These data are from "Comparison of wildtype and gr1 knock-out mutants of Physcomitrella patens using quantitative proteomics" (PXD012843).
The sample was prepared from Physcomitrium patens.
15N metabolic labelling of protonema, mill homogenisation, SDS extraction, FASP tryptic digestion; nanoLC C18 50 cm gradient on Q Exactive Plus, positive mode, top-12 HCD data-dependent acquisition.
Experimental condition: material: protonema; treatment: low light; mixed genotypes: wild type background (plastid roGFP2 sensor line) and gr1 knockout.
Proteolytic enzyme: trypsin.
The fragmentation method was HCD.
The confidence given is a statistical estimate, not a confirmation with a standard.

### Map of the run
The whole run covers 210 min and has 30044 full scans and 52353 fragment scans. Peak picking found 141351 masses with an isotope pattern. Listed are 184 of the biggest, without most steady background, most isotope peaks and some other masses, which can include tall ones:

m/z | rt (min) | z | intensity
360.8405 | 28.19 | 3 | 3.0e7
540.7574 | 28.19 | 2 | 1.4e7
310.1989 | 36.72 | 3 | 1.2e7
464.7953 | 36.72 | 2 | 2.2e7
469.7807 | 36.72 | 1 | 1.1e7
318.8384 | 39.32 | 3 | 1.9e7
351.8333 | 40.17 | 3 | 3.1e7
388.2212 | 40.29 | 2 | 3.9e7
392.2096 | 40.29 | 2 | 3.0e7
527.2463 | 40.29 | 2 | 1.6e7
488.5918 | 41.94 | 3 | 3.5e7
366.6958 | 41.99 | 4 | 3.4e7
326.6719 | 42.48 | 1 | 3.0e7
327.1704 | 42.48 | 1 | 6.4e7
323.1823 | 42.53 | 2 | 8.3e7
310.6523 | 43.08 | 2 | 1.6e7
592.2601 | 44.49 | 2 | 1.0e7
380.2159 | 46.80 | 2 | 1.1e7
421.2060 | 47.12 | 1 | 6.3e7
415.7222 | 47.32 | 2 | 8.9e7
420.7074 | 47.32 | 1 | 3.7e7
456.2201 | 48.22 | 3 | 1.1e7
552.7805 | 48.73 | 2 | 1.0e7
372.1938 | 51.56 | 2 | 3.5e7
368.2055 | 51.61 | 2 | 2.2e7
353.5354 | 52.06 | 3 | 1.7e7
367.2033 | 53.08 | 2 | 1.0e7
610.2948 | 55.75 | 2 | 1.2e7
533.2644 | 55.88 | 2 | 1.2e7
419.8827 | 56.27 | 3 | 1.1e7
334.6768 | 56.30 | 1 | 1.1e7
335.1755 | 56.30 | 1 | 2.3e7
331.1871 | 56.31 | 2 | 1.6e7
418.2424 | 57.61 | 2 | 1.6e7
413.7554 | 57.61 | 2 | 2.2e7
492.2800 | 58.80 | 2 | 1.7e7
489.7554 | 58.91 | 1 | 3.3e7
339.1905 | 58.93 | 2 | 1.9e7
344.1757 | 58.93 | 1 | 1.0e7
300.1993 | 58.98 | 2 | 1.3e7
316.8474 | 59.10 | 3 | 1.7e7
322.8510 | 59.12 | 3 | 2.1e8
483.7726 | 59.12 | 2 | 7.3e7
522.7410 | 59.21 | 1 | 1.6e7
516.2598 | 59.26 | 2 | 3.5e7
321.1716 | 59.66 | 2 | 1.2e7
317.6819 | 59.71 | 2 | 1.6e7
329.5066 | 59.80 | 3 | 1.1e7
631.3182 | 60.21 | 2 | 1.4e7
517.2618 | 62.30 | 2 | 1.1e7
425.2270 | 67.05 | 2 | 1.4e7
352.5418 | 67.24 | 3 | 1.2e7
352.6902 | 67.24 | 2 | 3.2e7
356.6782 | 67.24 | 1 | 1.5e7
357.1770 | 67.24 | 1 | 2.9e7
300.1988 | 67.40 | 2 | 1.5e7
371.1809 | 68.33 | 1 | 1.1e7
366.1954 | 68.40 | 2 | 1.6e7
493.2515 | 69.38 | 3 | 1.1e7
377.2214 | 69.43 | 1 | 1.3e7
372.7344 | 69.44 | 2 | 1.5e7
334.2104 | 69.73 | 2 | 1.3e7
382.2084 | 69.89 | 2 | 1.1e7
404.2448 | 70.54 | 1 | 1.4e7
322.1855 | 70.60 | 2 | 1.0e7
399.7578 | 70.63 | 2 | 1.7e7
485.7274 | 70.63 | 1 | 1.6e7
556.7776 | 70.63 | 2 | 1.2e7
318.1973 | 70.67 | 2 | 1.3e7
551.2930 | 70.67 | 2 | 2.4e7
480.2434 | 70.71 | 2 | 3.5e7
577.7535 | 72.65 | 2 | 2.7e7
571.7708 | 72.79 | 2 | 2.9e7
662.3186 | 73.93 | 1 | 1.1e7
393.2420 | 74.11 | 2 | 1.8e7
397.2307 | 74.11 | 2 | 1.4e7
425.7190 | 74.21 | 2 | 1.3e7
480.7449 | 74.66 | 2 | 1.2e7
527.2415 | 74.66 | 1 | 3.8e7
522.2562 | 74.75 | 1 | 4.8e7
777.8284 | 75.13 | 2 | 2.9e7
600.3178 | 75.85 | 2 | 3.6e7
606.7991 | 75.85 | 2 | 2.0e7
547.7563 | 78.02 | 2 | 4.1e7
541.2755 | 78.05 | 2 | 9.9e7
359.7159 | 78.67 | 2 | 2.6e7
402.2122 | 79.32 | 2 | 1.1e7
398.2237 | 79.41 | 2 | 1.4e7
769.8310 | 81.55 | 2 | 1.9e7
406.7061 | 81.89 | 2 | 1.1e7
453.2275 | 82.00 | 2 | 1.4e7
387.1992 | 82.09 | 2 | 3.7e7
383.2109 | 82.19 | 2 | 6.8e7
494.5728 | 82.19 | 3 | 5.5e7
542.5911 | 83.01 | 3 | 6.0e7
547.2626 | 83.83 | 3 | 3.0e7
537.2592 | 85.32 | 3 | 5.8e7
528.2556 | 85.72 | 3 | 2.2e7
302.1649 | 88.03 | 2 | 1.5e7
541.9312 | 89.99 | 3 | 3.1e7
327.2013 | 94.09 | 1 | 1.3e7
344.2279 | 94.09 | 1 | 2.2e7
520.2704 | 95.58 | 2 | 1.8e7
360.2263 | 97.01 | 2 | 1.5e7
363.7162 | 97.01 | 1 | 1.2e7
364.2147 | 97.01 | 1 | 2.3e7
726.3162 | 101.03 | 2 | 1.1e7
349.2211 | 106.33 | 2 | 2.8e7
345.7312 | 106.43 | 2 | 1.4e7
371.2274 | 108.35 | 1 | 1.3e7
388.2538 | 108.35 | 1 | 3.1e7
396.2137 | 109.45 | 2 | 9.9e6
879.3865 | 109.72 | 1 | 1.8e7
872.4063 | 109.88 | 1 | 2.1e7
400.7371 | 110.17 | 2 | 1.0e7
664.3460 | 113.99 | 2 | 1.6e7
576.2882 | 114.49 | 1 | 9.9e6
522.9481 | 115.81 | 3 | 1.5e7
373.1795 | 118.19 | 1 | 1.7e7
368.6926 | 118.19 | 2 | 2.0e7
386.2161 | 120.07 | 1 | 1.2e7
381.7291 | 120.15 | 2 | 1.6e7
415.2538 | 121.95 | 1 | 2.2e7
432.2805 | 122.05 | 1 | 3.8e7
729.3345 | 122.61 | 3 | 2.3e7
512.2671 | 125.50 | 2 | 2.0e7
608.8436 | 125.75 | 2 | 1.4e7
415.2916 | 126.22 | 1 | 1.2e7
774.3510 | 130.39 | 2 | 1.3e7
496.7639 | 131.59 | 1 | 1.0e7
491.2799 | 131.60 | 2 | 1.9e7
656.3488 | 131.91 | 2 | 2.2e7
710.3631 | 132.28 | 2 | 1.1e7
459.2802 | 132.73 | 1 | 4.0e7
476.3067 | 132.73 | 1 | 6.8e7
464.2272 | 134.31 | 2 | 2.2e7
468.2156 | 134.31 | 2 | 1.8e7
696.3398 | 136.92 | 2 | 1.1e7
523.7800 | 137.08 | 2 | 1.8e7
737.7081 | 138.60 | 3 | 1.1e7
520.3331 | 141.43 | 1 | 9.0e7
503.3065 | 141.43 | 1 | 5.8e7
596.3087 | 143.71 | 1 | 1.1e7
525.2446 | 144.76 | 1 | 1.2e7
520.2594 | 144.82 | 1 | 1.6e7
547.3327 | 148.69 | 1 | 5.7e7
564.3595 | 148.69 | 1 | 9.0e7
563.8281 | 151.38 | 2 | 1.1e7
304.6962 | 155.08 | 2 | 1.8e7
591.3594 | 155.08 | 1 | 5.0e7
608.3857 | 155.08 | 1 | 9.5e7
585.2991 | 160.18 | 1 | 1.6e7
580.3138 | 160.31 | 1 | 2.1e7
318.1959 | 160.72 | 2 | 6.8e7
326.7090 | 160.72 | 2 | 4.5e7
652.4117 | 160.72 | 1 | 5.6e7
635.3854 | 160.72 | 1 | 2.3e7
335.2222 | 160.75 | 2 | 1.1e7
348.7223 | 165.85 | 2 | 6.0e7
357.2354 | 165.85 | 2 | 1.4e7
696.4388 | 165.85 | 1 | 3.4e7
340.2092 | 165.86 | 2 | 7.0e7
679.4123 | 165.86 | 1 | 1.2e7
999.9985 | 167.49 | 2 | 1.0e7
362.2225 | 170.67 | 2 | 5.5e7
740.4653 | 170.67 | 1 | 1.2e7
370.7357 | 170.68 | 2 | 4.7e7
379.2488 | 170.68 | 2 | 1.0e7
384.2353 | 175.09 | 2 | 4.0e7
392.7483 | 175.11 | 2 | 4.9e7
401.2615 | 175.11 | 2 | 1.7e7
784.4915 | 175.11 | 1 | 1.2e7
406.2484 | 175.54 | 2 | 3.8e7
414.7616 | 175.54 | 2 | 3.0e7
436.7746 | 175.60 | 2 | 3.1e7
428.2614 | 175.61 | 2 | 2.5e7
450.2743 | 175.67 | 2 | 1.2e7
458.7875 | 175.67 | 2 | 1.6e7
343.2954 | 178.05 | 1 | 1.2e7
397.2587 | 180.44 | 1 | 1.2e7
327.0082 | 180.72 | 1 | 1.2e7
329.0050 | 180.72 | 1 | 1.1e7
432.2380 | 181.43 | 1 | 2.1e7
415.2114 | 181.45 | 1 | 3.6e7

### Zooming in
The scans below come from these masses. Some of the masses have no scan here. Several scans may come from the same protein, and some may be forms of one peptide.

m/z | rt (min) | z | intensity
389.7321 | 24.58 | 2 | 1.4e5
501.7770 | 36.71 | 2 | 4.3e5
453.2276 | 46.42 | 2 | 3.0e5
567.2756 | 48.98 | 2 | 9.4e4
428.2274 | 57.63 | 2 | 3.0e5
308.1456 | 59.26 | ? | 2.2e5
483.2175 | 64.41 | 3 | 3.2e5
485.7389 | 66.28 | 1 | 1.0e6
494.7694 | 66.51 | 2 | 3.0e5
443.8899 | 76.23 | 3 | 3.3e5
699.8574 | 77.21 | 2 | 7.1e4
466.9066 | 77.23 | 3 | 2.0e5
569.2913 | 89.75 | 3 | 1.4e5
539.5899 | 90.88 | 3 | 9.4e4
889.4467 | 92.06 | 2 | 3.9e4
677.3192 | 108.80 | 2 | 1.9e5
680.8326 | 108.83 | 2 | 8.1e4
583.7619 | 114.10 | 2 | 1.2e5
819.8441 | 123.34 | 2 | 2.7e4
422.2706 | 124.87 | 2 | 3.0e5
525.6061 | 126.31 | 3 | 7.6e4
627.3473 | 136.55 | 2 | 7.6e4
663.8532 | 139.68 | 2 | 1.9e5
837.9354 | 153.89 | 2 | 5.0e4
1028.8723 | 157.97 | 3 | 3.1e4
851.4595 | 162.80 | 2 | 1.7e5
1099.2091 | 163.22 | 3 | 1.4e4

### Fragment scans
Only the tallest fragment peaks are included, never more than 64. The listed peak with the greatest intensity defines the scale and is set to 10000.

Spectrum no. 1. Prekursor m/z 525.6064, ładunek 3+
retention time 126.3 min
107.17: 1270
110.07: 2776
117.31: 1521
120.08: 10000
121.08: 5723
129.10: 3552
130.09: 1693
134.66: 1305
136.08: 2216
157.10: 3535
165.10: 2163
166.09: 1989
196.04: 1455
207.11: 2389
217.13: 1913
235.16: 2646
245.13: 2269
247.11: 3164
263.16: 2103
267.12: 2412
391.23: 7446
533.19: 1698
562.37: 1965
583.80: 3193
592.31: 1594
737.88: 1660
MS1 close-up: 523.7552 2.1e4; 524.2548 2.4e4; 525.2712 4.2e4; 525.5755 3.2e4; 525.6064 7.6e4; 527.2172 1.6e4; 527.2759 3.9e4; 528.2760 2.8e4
Ions assigned:
110.07  immonium H
120.08  immonium F
129.10  a2
130.09  y1-17
157.10  b2
217.13  int. PF-28
245.13  int. PF
391.23  y3
583.80  y10-17^2
592.31  y10^2
737.88  y13^2
Hits:
1. VGSFQGEEIHVPFK with an M+1 precursor - 0.85
2. something else - 0.15

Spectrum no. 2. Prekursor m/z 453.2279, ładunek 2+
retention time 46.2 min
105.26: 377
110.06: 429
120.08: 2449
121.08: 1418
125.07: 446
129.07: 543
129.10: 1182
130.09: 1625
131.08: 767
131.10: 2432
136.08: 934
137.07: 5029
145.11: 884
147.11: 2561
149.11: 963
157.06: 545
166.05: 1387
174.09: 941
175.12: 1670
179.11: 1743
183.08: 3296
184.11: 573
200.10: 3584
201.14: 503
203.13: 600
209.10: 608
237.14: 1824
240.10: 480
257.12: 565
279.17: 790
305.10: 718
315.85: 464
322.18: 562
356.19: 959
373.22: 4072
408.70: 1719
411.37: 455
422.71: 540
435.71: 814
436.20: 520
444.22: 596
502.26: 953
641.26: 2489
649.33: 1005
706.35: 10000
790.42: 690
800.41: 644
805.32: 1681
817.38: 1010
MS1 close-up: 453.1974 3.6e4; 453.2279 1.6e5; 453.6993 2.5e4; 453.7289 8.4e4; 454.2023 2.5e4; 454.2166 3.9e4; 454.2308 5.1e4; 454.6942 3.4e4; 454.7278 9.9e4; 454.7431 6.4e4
Ions assigned:
120.08  immonium F
175.12  y1
183.08  b2-17
200.10  b2
240.10  b3-17
257.12  b3
356.19  y3-17
373.22  y3
408.70  y7-18^2
444.22  parent-18^2
502.26  y4
649.33  y5
706.35  y6
817.38  y7-17
Hits:
1. AQGFEPTR - 0.99

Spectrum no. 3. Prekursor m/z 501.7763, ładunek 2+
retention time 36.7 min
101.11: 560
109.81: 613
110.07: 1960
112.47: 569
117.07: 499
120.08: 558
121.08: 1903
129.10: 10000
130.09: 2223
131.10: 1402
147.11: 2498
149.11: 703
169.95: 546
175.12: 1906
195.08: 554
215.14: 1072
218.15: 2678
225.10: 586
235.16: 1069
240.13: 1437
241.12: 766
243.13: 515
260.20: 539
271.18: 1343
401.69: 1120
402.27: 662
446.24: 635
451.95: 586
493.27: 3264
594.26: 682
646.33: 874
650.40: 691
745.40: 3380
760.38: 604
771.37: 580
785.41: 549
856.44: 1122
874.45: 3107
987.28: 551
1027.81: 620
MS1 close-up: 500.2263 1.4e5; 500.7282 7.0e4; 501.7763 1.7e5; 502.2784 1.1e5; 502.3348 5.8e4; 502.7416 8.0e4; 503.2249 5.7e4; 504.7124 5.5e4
Ions assigned:
101.11  a1
129.10  y1-18
130.09  y1-17
147.11  y1
218.15  y2
240.13  b2-18
241.12  b2-17
402.27  y4
493.27  parent-17^2
745.40  y7
785.41  b7
856.44  b8
874.45  y8
Hits:
1. KEVEDALAK - 0.99

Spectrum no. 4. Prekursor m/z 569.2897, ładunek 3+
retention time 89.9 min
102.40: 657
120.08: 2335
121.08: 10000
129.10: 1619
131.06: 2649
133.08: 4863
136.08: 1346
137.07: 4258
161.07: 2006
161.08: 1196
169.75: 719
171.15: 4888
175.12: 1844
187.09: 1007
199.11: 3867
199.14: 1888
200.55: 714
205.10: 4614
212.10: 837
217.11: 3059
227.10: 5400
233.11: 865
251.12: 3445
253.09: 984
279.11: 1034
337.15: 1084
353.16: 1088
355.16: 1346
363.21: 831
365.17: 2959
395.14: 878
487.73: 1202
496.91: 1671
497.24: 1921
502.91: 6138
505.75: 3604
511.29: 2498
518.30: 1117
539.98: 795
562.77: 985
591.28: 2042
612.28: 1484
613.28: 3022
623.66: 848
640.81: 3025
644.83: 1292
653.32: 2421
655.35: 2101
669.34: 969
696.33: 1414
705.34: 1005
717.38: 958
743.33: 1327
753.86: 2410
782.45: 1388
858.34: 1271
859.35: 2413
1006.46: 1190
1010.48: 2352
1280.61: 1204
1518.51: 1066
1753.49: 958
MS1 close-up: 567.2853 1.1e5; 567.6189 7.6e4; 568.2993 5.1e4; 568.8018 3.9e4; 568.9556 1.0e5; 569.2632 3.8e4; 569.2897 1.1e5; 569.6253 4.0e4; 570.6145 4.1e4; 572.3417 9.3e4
Ions assigned:
171.15  a2
175.12  y1
199.14  b2
497.24  y8-17^2
502.91  y13^3
505.75  y8^2
518.30  y4
562.77  y9^2
591.28  y10^2
640.81  y11^2
655.35  y5
696.33  y12-18^2
705.34  y12^2
753.86  y13^2
1010.48  y8
1280.61  y11
Hits:
1. VVPEVGNPEEHELTR with an M+1 precursor - 0.99

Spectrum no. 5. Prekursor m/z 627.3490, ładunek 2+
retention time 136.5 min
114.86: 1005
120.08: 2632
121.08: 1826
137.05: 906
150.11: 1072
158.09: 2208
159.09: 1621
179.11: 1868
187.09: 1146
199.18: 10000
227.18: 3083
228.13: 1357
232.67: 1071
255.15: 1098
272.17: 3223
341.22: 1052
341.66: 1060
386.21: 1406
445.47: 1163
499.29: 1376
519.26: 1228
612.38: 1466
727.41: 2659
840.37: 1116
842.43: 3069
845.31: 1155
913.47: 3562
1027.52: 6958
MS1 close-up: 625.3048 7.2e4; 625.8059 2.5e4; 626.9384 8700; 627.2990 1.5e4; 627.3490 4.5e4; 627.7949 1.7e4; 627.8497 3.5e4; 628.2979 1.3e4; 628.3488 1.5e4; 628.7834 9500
Ions assigned:
158.09  y1-17
199.18  a2
227.18  b2
228.13  int. LN
255.15  y2-17
272.17  y2
341.22  b3
386.21  y3
499.29  y4
612.38  y5
727.41  y6
842.43  y7
913.47  y8
1027.52  y9
Hits:
1. LLNADDLINPR - 0.99

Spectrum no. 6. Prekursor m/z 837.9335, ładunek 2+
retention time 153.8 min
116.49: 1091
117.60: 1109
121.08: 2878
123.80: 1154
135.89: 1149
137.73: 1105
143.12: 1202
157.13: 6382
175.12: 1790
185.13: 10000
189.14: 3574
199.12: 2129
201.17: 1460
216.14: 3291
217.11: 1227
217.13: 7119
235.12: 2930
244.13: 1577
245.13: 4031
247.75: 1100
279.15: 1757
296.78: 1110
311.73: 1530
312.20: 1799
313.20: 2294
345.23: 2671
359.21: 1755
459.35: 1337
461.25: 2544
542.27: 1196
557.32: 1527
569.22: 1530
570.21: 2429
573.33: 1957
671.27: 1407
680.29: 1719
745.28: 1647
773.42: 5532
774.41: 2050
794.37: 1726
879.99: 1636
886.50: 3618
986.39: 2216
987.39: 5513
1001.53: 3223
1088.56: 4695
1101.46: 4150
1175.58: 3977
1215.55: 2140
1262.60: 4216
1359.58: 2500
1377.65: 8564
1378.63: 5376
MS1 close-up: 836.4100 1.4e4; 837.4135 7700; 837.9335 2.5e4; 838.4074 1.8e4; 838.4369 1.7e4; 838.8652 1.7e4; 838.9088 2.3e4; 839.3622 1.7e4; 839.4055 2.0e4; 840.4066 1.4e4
Ions assigned:
157.13  a2
175.12  y1
185.13  b2
345.23  y3
573.33  y5
773.42  y7
886.50  y8
1001.53  y9
1088.56  y10
1175.58  y11
1377.65  y13
Hits:
1. ALIDSSSDLAEEVGIR - 0.99

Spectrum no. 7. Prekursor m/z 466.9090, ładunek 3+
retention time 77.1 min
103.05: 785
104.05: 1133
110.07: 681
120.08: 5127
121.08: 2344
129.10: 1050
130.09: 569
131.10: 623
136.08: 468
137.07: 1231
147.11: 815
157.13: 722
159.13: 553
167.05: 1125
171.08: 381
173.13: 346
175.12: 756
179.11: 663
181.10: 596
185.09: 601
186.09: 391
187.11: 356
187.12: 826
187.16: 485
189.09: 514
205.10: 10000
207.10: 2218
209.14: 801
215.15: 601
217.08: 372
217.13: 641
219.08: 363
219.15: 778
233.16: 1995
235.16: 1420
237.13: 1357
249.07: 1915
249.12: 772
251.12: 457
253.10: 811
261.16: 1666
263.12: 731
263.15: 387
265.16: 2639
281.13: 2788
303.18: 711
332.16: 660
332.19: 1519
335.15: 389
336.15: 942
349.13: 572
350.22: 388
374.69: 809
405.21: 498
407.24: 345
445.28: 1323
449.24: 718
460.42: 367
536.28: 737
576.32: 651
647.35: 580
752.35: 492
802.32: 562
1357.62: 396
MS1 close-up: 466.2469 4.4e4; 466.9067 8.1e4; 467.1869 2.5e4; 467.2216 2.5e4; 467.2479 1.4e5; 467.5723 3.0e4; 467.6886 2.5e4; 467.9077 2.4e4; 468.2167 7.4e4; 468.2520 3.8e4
Ions assigned:
104.05  immonium M
110.07  immonium H
129.10  y1-18
130.09  y1-17
147.11  y1
209.14  a2
237.13  b2
332.19  y3
350.22  b3
407.24  b4
445.28  y4
536.28  b5
576.32  y5
647.35  y6
752.35  b7
Hits:
1. HVIGETDAMIGQK - 0.99

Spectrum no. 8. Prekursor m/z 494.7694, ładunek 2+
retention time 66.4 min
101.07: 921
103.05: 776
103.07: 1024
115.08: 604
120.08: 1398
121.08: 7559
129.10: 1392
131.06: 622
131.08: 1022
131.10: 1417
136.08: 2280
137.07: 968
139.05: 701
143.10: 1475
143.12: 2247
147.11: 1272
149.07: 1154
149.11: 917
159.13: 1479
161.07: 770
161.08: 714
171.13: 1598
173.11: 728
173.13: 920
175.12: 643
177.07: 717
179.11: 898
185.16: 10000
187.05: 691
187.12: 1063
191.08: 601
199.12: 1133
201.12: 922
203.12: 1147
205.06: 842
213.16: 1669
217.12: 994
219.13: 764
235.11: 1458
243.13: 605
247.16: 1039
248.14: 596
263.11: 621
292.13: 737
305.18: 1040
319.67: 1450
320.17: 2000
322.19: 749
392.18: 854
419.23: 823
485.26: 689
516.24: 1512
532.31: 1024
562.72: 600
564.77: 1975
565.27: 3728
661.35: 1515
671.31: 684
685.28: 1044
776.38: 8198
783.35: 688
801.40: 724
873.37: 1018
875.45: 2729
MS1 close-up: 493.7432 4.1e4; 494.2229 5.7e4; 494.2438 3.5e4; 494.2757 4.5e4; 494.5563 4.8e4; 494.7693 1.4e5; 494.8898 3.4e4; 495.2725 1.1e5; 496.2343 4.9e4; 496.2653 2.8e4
Ions assigned:
129.10  y1-18
147.11  y1
185.16  a2
201.12  y2-17
213.16  b2
305.18  y3
419.23  y4
532.31  y5
661.35  y6
776.38  y7
875.45  y8
Hits:
1. LVDELNSAK - 0.99

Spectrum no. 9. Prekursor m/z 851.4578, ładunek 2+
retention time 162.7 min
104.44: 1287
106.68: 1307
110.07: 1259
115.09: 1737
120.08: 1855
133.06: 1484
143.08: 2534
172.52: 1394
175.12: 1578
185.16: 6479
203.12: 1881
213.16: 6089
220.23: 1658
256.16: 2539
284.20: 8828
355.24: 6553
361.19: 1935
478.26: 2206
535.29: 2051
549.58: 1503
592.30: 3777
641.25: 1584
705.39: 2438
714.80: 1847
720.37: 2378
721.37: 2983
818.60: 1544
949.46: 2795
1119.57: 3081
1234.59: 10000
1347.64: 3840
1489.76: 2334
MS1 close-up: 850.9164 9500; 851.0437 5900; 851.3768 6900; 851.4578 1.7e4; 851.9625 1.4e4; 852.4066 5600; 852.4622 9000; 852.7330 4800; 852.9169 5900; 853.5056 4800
Ions assigned:
115.09  int. AA-28
120.08  immonium F
143.08  int. AA
185.16  a2
213.16  b2
256.16  int. AAI
284.20  b3
355.24  b4
478.26  y4
535.29  y5
592.30  y6
705.39  y7
949.46  y9
1119.57  y11
1234.59  y12
1489.76  y15
Hits:
1. LVAAIDGLEDIGGPSFK - 0.99

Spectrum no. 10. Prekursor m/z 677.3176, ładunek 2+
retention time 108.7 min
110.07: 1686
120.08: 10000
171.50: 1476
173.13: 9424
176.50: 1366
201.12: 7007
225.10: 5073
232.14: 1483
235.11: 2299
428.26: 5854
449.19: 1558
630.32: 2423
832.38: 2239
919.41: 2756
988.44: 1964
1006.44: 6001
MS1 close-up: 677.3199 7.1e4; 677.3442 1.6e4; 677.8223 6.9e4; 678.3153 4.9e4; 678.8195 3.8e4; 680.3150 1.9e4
Ions assigned:
120.08  immonium F
173.13  a2
201.12  b2
232.14  y2
235.11  int. FS
428.26  y4
630.32  y6
832.38  y8
919.41  y9
988.44  y10-18
1006.44  y10
Hits:
1. SLFSSSDSDPVGR - 0.99

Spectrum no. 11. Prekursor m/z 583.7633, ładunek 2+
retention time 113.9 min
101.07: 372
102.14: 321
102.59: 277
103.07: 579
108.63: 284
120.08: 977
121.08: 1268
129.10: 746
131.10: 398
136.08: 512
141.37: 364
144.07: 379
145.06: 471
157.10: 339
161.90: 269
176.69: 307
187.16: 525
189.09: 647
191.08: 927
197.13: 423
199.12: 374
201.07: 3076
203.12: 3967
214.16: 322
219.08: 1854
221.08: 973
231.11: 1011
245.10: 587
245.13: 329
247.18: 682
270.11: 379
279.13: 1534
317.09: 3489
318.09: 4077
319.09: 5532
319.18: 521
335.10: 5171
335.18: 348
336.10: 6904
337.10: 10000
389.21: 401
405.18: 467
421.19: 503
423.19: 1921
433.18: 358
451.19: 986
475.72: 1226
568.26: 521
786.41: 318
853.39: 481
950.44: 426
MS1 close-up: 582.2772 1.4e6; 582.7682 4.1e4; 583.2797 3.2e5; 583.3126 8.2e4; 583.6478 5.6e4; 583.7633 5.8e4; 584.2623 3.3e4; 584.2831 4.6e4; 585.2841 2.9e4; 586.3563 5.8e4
Ions assigned:
120.08  immonium F
129.10  y1-18
189.09  a2
421.19  y3
475.72  y8^2
568.26  y4
853.39  y7
950.44  y8
Hits:
1. DTPGDIFNC(+57.02)K - 0.90

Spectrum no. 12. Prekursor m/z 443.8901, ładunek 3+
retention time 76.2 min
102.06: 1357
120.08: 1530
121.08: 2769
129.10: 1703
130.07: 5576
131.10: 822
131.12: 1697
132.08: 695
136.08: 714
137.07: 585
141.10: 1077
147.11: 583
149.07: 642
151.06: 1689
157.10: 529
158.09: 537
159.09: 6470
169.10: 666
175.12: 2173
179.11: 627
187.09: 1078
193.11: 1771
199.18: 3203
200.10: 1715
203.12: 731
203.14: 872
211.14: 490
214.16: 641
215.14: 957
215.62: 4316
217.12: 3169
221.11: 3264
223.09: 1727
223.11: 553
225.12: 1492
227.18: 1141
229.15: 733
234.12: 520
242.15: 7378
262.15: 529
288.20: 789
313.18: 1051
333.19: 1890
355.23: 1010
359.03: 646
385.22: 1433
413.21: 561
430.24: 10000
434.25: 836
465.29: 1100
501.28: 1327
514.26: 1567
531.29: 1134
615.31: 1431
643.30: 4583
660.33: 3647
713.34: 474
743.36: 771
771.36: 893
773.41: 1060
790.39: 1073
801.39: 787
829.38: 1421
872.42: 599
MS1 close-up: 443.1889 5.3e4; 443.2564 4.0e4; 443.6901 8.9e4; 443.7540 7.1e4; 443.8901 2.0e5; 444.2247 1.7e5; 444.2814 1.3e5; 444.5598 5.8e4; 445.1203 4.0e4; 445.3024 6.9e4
Ions assigned:
102.06  immonium E
158.09  y1-17
159.09  immonium W
175.12  y1
193.11  b3^2
215.62  y4^2
262.15  y2
333.19  y3
385.22  b3
413.21  y4-17
430.24  y4
501.28  y5
514.26  b4
615.31  a5
643.30  b5
801.39  a6
829.38  b6
Hits:
1. RIDEEWAPASR - 0.99

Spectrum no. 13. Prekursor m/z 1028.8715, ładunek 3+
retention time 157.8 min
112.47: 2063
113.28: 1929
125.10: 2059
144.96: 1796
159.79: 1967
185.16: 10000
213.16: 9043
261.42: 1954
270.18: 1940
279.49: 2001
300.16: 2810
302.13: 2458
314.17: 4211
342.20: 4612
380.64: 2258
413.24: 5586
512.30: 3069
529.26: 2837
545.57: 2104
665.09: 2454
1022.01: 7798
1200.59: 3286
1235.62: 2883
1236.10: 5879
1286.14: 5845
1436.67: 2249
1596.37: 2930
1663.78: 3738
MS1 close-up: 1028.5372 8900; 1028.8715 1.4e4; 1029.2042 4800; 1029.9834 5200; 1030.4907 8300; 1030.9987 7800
Ions assigned:
185.16  a2
213.16  b2
300.16  y5^2
302.13  int. TAE
314.17  int. LEA
342.20  b3
413.24  b4
512.30  b5
1022.01  y18^2
1235.62  y22^2
1286.14  y23^2
Hits:
1. VLEAVTAENLPVLATDEKYNEAIYSTTK with an M+2 precursor - 0.90

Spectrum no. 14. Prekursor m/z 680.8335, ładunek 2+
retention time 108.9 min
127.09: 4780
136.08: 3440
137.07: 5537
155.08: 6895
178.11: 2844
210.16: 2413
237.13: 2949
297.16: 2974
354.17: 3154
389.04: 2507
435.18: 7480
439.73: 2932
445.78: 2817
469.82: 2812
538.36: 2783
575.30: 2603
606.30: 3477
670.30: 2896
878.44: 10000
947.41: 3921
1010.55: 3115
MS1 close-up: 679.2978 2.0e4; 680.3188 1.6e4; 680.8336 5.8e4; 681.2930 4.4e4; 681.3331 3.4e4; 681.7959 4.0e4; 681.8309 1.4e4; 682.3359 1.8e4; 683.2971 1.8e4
Ions assigned:
127.09  a2
137.07  b2-18
155.08  b2
354.17  b4
439.73  y7^2
878.44  y7
Hits:
1. GPAQEPDC(+57.02)FIVK - 0.90

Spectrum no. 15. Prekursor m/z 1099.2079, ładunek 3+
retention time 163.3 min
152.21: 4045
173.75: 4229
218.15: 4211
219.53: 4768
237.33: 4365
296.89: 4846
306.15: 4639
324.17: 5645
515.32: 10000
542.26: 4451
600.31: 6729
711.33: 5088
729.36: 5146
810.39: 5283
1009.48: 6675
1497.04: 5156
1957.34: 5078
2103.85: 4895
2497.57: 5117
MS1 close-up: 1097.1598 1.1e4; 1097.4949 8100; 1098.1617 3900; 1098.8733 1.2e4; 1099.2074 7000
Ions assigned:
218.15  y2
515.32  y5
600.31  b5
711.33  int. PINEEQ
729.36  b6
1009.48  y9
Hits:
1. VLQC(+57.02)VEPINEEQVVIGQYEGYTDDPTVAK with an M+2 precursor - 0.55
2. something else - 0.45

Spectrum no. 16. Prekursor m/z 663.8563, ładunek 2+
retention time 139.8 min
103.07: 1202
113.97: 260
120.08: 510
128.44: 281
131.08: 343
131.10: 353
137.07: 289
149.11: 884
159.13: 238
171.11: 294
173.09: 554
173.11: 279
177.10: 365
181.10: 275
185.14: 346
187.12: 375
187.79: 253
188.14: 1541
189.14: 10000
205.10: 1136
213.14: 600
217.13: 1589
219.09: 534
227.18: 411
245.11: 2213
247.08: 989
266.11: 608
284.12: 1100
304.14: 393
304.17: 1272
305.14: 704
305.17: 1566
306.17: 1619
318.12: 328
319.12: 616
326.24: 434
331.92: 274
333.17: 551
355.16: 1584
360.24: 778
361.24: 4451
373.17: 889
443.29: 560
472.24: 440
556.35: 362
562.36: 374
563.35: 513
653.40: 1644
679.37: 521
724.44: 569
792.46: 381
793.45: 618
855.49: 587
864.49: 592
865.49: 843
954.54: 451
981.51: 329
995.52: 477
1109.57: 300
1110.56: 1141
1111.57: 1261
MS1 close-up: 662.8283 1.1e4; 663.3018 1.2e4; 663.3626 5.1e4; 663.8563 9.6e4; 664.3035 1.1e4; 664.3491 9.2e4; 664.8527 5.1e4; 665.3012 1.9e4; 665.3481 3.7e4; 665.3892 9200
Ions assigned:
173.09  a2
284.12  b3-18
355.16  b4-18
373.17  b4
472.24  b5
556.35  y5
653.40  y6
724.44  y7
855.49  y8
954.54  y9
Hits:
1. (+42.01)-GTTAVMAPPALQK - 0.90

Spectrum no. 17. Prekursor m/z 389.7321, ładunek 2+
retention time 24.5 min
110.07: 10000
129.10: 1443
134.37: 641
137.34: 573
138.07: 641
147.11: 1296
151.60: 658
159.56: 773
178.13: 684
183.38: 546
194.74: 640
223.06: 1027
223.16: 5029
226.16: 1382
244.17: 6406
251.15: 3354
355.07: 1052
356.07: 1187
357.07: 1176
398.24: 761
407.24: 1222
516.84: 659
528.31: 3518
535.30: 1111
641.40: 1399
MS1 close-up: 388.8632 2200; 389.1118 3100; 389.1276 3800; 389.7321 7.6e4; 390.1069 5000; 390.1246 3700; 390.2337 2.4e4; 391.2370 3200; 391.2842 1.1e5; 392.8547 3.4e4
Ions assigned:
110.07  immonium H
129.10  y1-18
147.11  y1
223.16  a2
226.16  y2-18
244.17  y2
251.15  b2
398.24  int. IGVQ
407.24  b4
528.31  y5
535.30  b5
641.40  y6
Hits:
1. HIGVQPK - 0.99

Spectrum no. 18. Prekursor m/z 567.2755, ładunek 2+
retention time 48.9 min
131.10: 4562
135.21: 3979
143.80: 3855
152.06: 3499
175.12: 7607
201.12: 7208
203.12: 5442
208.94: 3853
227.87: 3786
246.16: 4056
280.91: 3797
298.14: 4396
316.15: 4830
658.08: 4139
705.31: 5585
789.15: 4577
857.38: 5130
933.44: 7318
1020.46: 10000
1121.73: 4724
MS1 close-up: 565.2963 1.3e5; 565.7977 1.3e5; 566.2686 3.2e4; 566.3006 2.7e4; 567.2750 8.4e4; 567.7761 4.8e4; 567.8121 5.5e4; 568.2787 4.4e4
Ions assigned:
175.12  y1
201.12  b2
246.16  y2
298.14  b3-18
316.15  b3
705.31  y6
933.44  y8
1020.46  y9
Hits:
1. ISDINSEEAR - 0.99

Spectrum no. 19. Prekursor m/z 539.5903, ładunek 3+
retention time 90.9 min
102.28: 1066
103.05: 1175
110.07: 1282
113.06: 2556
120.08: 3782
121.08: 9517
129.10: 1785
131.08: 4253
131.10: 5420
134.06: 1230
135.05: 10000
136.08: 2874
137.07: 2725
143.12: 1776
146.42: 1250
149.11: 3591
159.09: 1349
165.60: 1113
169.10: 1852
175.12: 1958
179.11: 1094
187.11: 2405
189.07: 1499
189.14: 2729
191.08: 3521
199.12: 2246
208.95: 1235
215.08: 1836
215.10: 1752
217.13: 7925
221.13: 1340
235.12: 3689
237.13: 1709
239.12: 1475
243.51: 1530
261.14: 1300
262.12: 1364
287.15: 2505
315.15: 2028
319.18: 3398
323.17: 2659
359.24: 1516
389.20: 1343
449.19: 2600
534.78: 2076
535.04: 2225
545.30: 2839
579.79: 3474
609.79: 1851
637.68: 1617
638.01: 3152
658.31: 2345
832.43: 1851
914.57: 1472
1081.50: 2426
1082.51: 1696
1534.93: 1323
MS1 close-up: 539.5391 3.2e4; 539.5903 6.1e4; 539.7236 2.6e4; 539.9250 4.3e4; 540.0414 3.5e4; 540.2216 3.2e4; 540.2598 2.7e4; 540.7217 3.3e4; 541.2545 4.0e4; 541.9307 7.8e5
Ions assigned:
110.07  immonium H
136.08  immonium Y
175.12  y1
187.11  a2
215.10  b2
359.24  y3
609.79  y10^2
658.31  y11^2
1081.50  y9
Hits:
1. VDSPHVEYTDDAIR - 0.90

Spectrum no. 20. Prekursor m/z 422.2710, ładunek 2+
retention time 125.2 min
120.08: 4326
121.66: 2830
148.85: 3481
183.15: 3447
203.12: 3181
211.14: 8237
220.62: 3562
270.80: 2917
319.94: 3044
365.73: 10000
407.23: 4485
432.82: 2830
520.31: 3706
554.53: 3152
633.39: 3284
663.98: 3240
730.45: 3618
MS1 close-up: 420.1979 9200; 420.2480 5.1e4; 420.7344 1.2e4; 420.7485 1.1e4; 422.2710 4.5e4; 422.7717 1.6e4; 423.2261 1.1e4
Ions assigned:
183.15  a2
211.14  b2
365.73  y6^2
407.23  y3
520.31  y4
633.39  y5
730.45  y6
Hits:
1. IPLLPYK - 0.99

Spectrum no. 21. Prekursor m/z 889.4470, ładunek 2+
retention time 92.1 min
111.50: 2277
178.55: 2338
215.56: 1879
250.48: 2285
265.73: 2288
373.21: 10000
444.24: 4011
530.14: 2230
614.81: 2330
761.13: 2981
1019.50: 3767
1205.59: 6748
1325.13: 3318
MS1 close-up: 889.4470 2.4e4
Ions assigned:
373.21  y3
444.24  y4
1019.50  y10
1205.59  y12
Hits:
1. SATEALSVSNSSTVAPEK - 0.60
2. something else - 0.40

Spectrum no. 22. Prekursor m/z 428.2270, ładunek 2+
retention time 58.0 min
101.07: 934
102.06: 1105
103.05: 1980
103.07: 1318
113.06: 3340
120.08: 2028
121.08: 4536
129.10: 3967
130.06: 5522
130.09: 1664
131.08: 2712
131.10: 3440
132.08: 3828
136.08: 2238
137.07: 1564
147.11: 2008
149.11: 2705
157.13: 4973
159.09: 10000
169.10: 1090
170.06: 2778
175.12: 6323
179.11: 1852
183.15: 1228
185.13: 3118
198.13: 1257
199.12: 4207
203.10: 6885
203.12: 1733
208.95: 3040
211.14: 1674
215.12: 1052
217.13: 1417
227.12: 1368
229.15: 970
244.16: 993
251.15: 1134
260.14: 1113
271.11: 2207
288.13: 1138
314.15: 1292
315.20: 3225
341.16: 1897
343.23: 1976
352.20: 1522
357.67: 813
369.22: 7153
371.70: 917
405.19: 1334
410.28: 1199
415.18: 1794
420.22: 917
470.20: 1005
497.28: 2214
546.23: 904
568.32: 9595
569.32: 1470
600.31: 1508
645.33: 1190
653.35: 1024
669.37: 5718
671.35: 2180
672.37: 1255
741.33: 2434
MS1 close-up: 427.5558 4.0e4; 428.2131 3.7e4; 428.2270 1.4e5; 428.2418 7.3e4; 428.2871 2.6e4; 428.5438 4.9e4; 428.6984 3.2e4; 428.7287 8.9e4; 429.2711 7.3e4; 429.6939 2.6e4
Ions assigned:
101.07  immonium Q
159.09  immonium W
175.12  y1
260.14  a2
288.13  b2
341.16  b3-18
352.20  y3-17
369.22  y3
470.20  b4-17
497.28  y4
568.32  y5
669.37  y6
Hits:
1. WTAQPPR - 0.98

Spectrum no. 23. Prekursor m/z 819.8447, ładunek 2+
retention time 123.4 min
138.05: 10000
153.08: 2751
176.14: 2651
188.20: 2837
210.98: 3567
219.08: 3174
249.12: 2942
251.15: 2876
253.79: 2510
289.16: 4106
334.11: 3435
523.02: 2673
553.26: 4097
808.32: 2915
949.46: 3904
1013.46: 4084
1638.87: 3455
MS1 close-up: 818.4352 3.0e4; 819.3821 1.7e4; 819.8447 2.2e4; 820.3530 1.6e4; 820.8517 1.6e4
Ions assigned:
219.08  b2
289.16  y3
334.11  b3
1013.46  y9
Hits:
1. AM(+15.99)DEYTSEIFM(+15.99)GGR - 0.90

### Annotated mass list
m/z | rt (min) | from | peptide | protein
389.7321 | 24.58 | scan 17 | HIGVQPK | Long-chain-fatty-acid--CoA ligase (A9TF59)
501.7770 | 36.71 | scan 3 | KEVEDALAK | Pyruvate dehydrogenase E1 component subunit alpha (A9TC13)
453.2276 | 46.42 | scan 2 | AQGFEPTR | N-acyl-aliphatic-L-amino acid amidohydrolase (A9S286)
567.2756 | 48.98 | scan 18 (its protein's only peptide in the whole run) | ISDINSEEAR | PHYPADRAFT_213576 (rests on one peptide)
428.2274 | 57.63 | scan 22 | WTAQPPR | eIF-4F 25 kDa subunit (A9S0E0)
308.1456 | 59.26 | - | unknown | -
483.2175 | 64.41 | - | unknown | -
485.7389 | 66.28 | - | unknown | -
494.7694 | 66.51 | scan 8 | LVDELNSAK | Triosephosphate isomerase (A0A2K1J847)
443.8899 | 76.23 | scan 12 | RIDEEWAPASR | N-acyl-aliphatic-L-amino acid amidohydrolase (A9S286)
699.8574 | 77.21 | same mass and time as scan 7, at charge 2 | HVIGETDAMIGQK | Triosephosphate isomerase (A0A2K1J847)
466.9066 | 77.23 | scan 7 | HVIGETDAMIGQK | Triosephosphate isomerase (A0A2K1J847)
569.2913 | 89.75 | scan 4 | VVPEVGNPEEHELTR with an M+1 precursor | methionine--tRNA ligase (A9SRC9)
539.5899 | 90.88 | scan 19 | VDSPHVEYTDDAIR | a variant or close relative of inositol-3-phosphate synthase (A9S873)
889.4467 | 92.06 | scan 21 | SATEALSVSNSSTVAPEK (uncertain) | methionine--tRNA ligase (A9SRC9), if the peptide is right
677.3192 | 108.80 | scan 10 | SLFSSSDSDPVGR | N-acyl-aliphatic-L-amino acid amidohydrolase (A9S286)
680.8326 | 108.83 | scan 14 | GPAQEPDC(+57.02)FIVK | Long-chain-fatty-acid--CoA ligase (A9TF59)
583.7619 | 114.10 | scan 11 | DTPGDIFNC(+57.02)K | Glucose-6-phosphate 1-dehydrogenase (A0A2K1IG21)
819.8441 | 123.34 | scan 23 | AM(+15.99)DEYTSEIFM(+15.99)GGR | inositol-3-phosphate synthase (A9S873)
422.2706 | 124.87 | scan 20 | IPLLPYK | Glucose-6-phosphate 1-dehydrogenase (A0A2K1IG21)
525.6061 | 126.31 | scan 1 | VGSFQGEEIHVPFK with an M+1 precursor | inositol-3-phosphate synthase (A9S873)
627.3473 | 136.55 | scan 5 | LLNADDLINPR | methionine--tRNA ligase (A9SRC9)
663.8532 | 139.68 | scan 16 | (+42.01)-GTTAVMAPPALQK | Glucose-6-phosphate 1-dehydrogenase (A0A2K1IG21)
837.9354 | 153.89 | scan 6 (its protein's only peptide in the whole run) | ALIDSSSDLAEEVGIR | Aspartyl aminopeptidase (A0A2K1K2L2) (rests on one peptide)
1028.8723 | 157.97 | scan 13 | VLEAVTAENLPVLATDEKYNEAIYSTTK with an M+2 precursor | TPM domain-containing protein (A0A2K1JVC8)
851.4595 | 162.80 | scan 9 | LVAAIDGLEDIGGPSFK | TPM domain-containing protein (A0A2K1JVC8)
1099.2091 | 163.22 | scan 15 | VLQC(+57.02)VEPINEEQVVIGQYEGYTDDPTVAK with an M+2 precursor (uncertain) | Glucose-6-phosphate 1-dehydrogenase (A0A2K1IG21), if the peptide is right

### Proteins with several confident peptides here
- Scans 1, 19 and 23: 3 peptides of inositol-3-phosphate synthase (LOC112279681, A9S873) or of its close relatives.
- Scans 2, 10 and 12: 3 peptides of N-acyl-aliphatic-L-amino acid amidohydrolase (LOC112284932, A9S286). These scans cover residues 23-35, 150-157 and 314-324 of its 443 residues.
- Scans 4 and 5: 2 peptides of methionine--tRNA ligase (LOC112290506, A9SRC9). These scans cover residues 187-197 and 436-450 of its 811 residues. Scan 21 may belong here too.
- Scans 7 and 8: 2 peptides of Triosephosphate isomerase (LOC112293281, A0A2K1J847). These scans cover residues 93-101 and 169-181 of its 325 residues.
- Scans 9 and 13: 2 peptides of TPM domain-containing protein (LOC112288519, A0A2K1JVC8). These scans cover residues 208-235 and 237-253 of its 300 residues.
- Scans 11, 16 and 20: 3 peptides of Glucose-6-phosphate 1-dehydrogenase (LOC112276726, A0A2K1IG21). These scans cover residues 2-14, 374-383 and 477-483 of its 514 residues. Scan 15 may belong here too.
- Scans 14 and 17: 2 peptides of Long-chain-fatty-acid--CoA ligase (LOC112282871, A9TF59). These scans cover residues 2-13 and 101-107 of its 665 residues.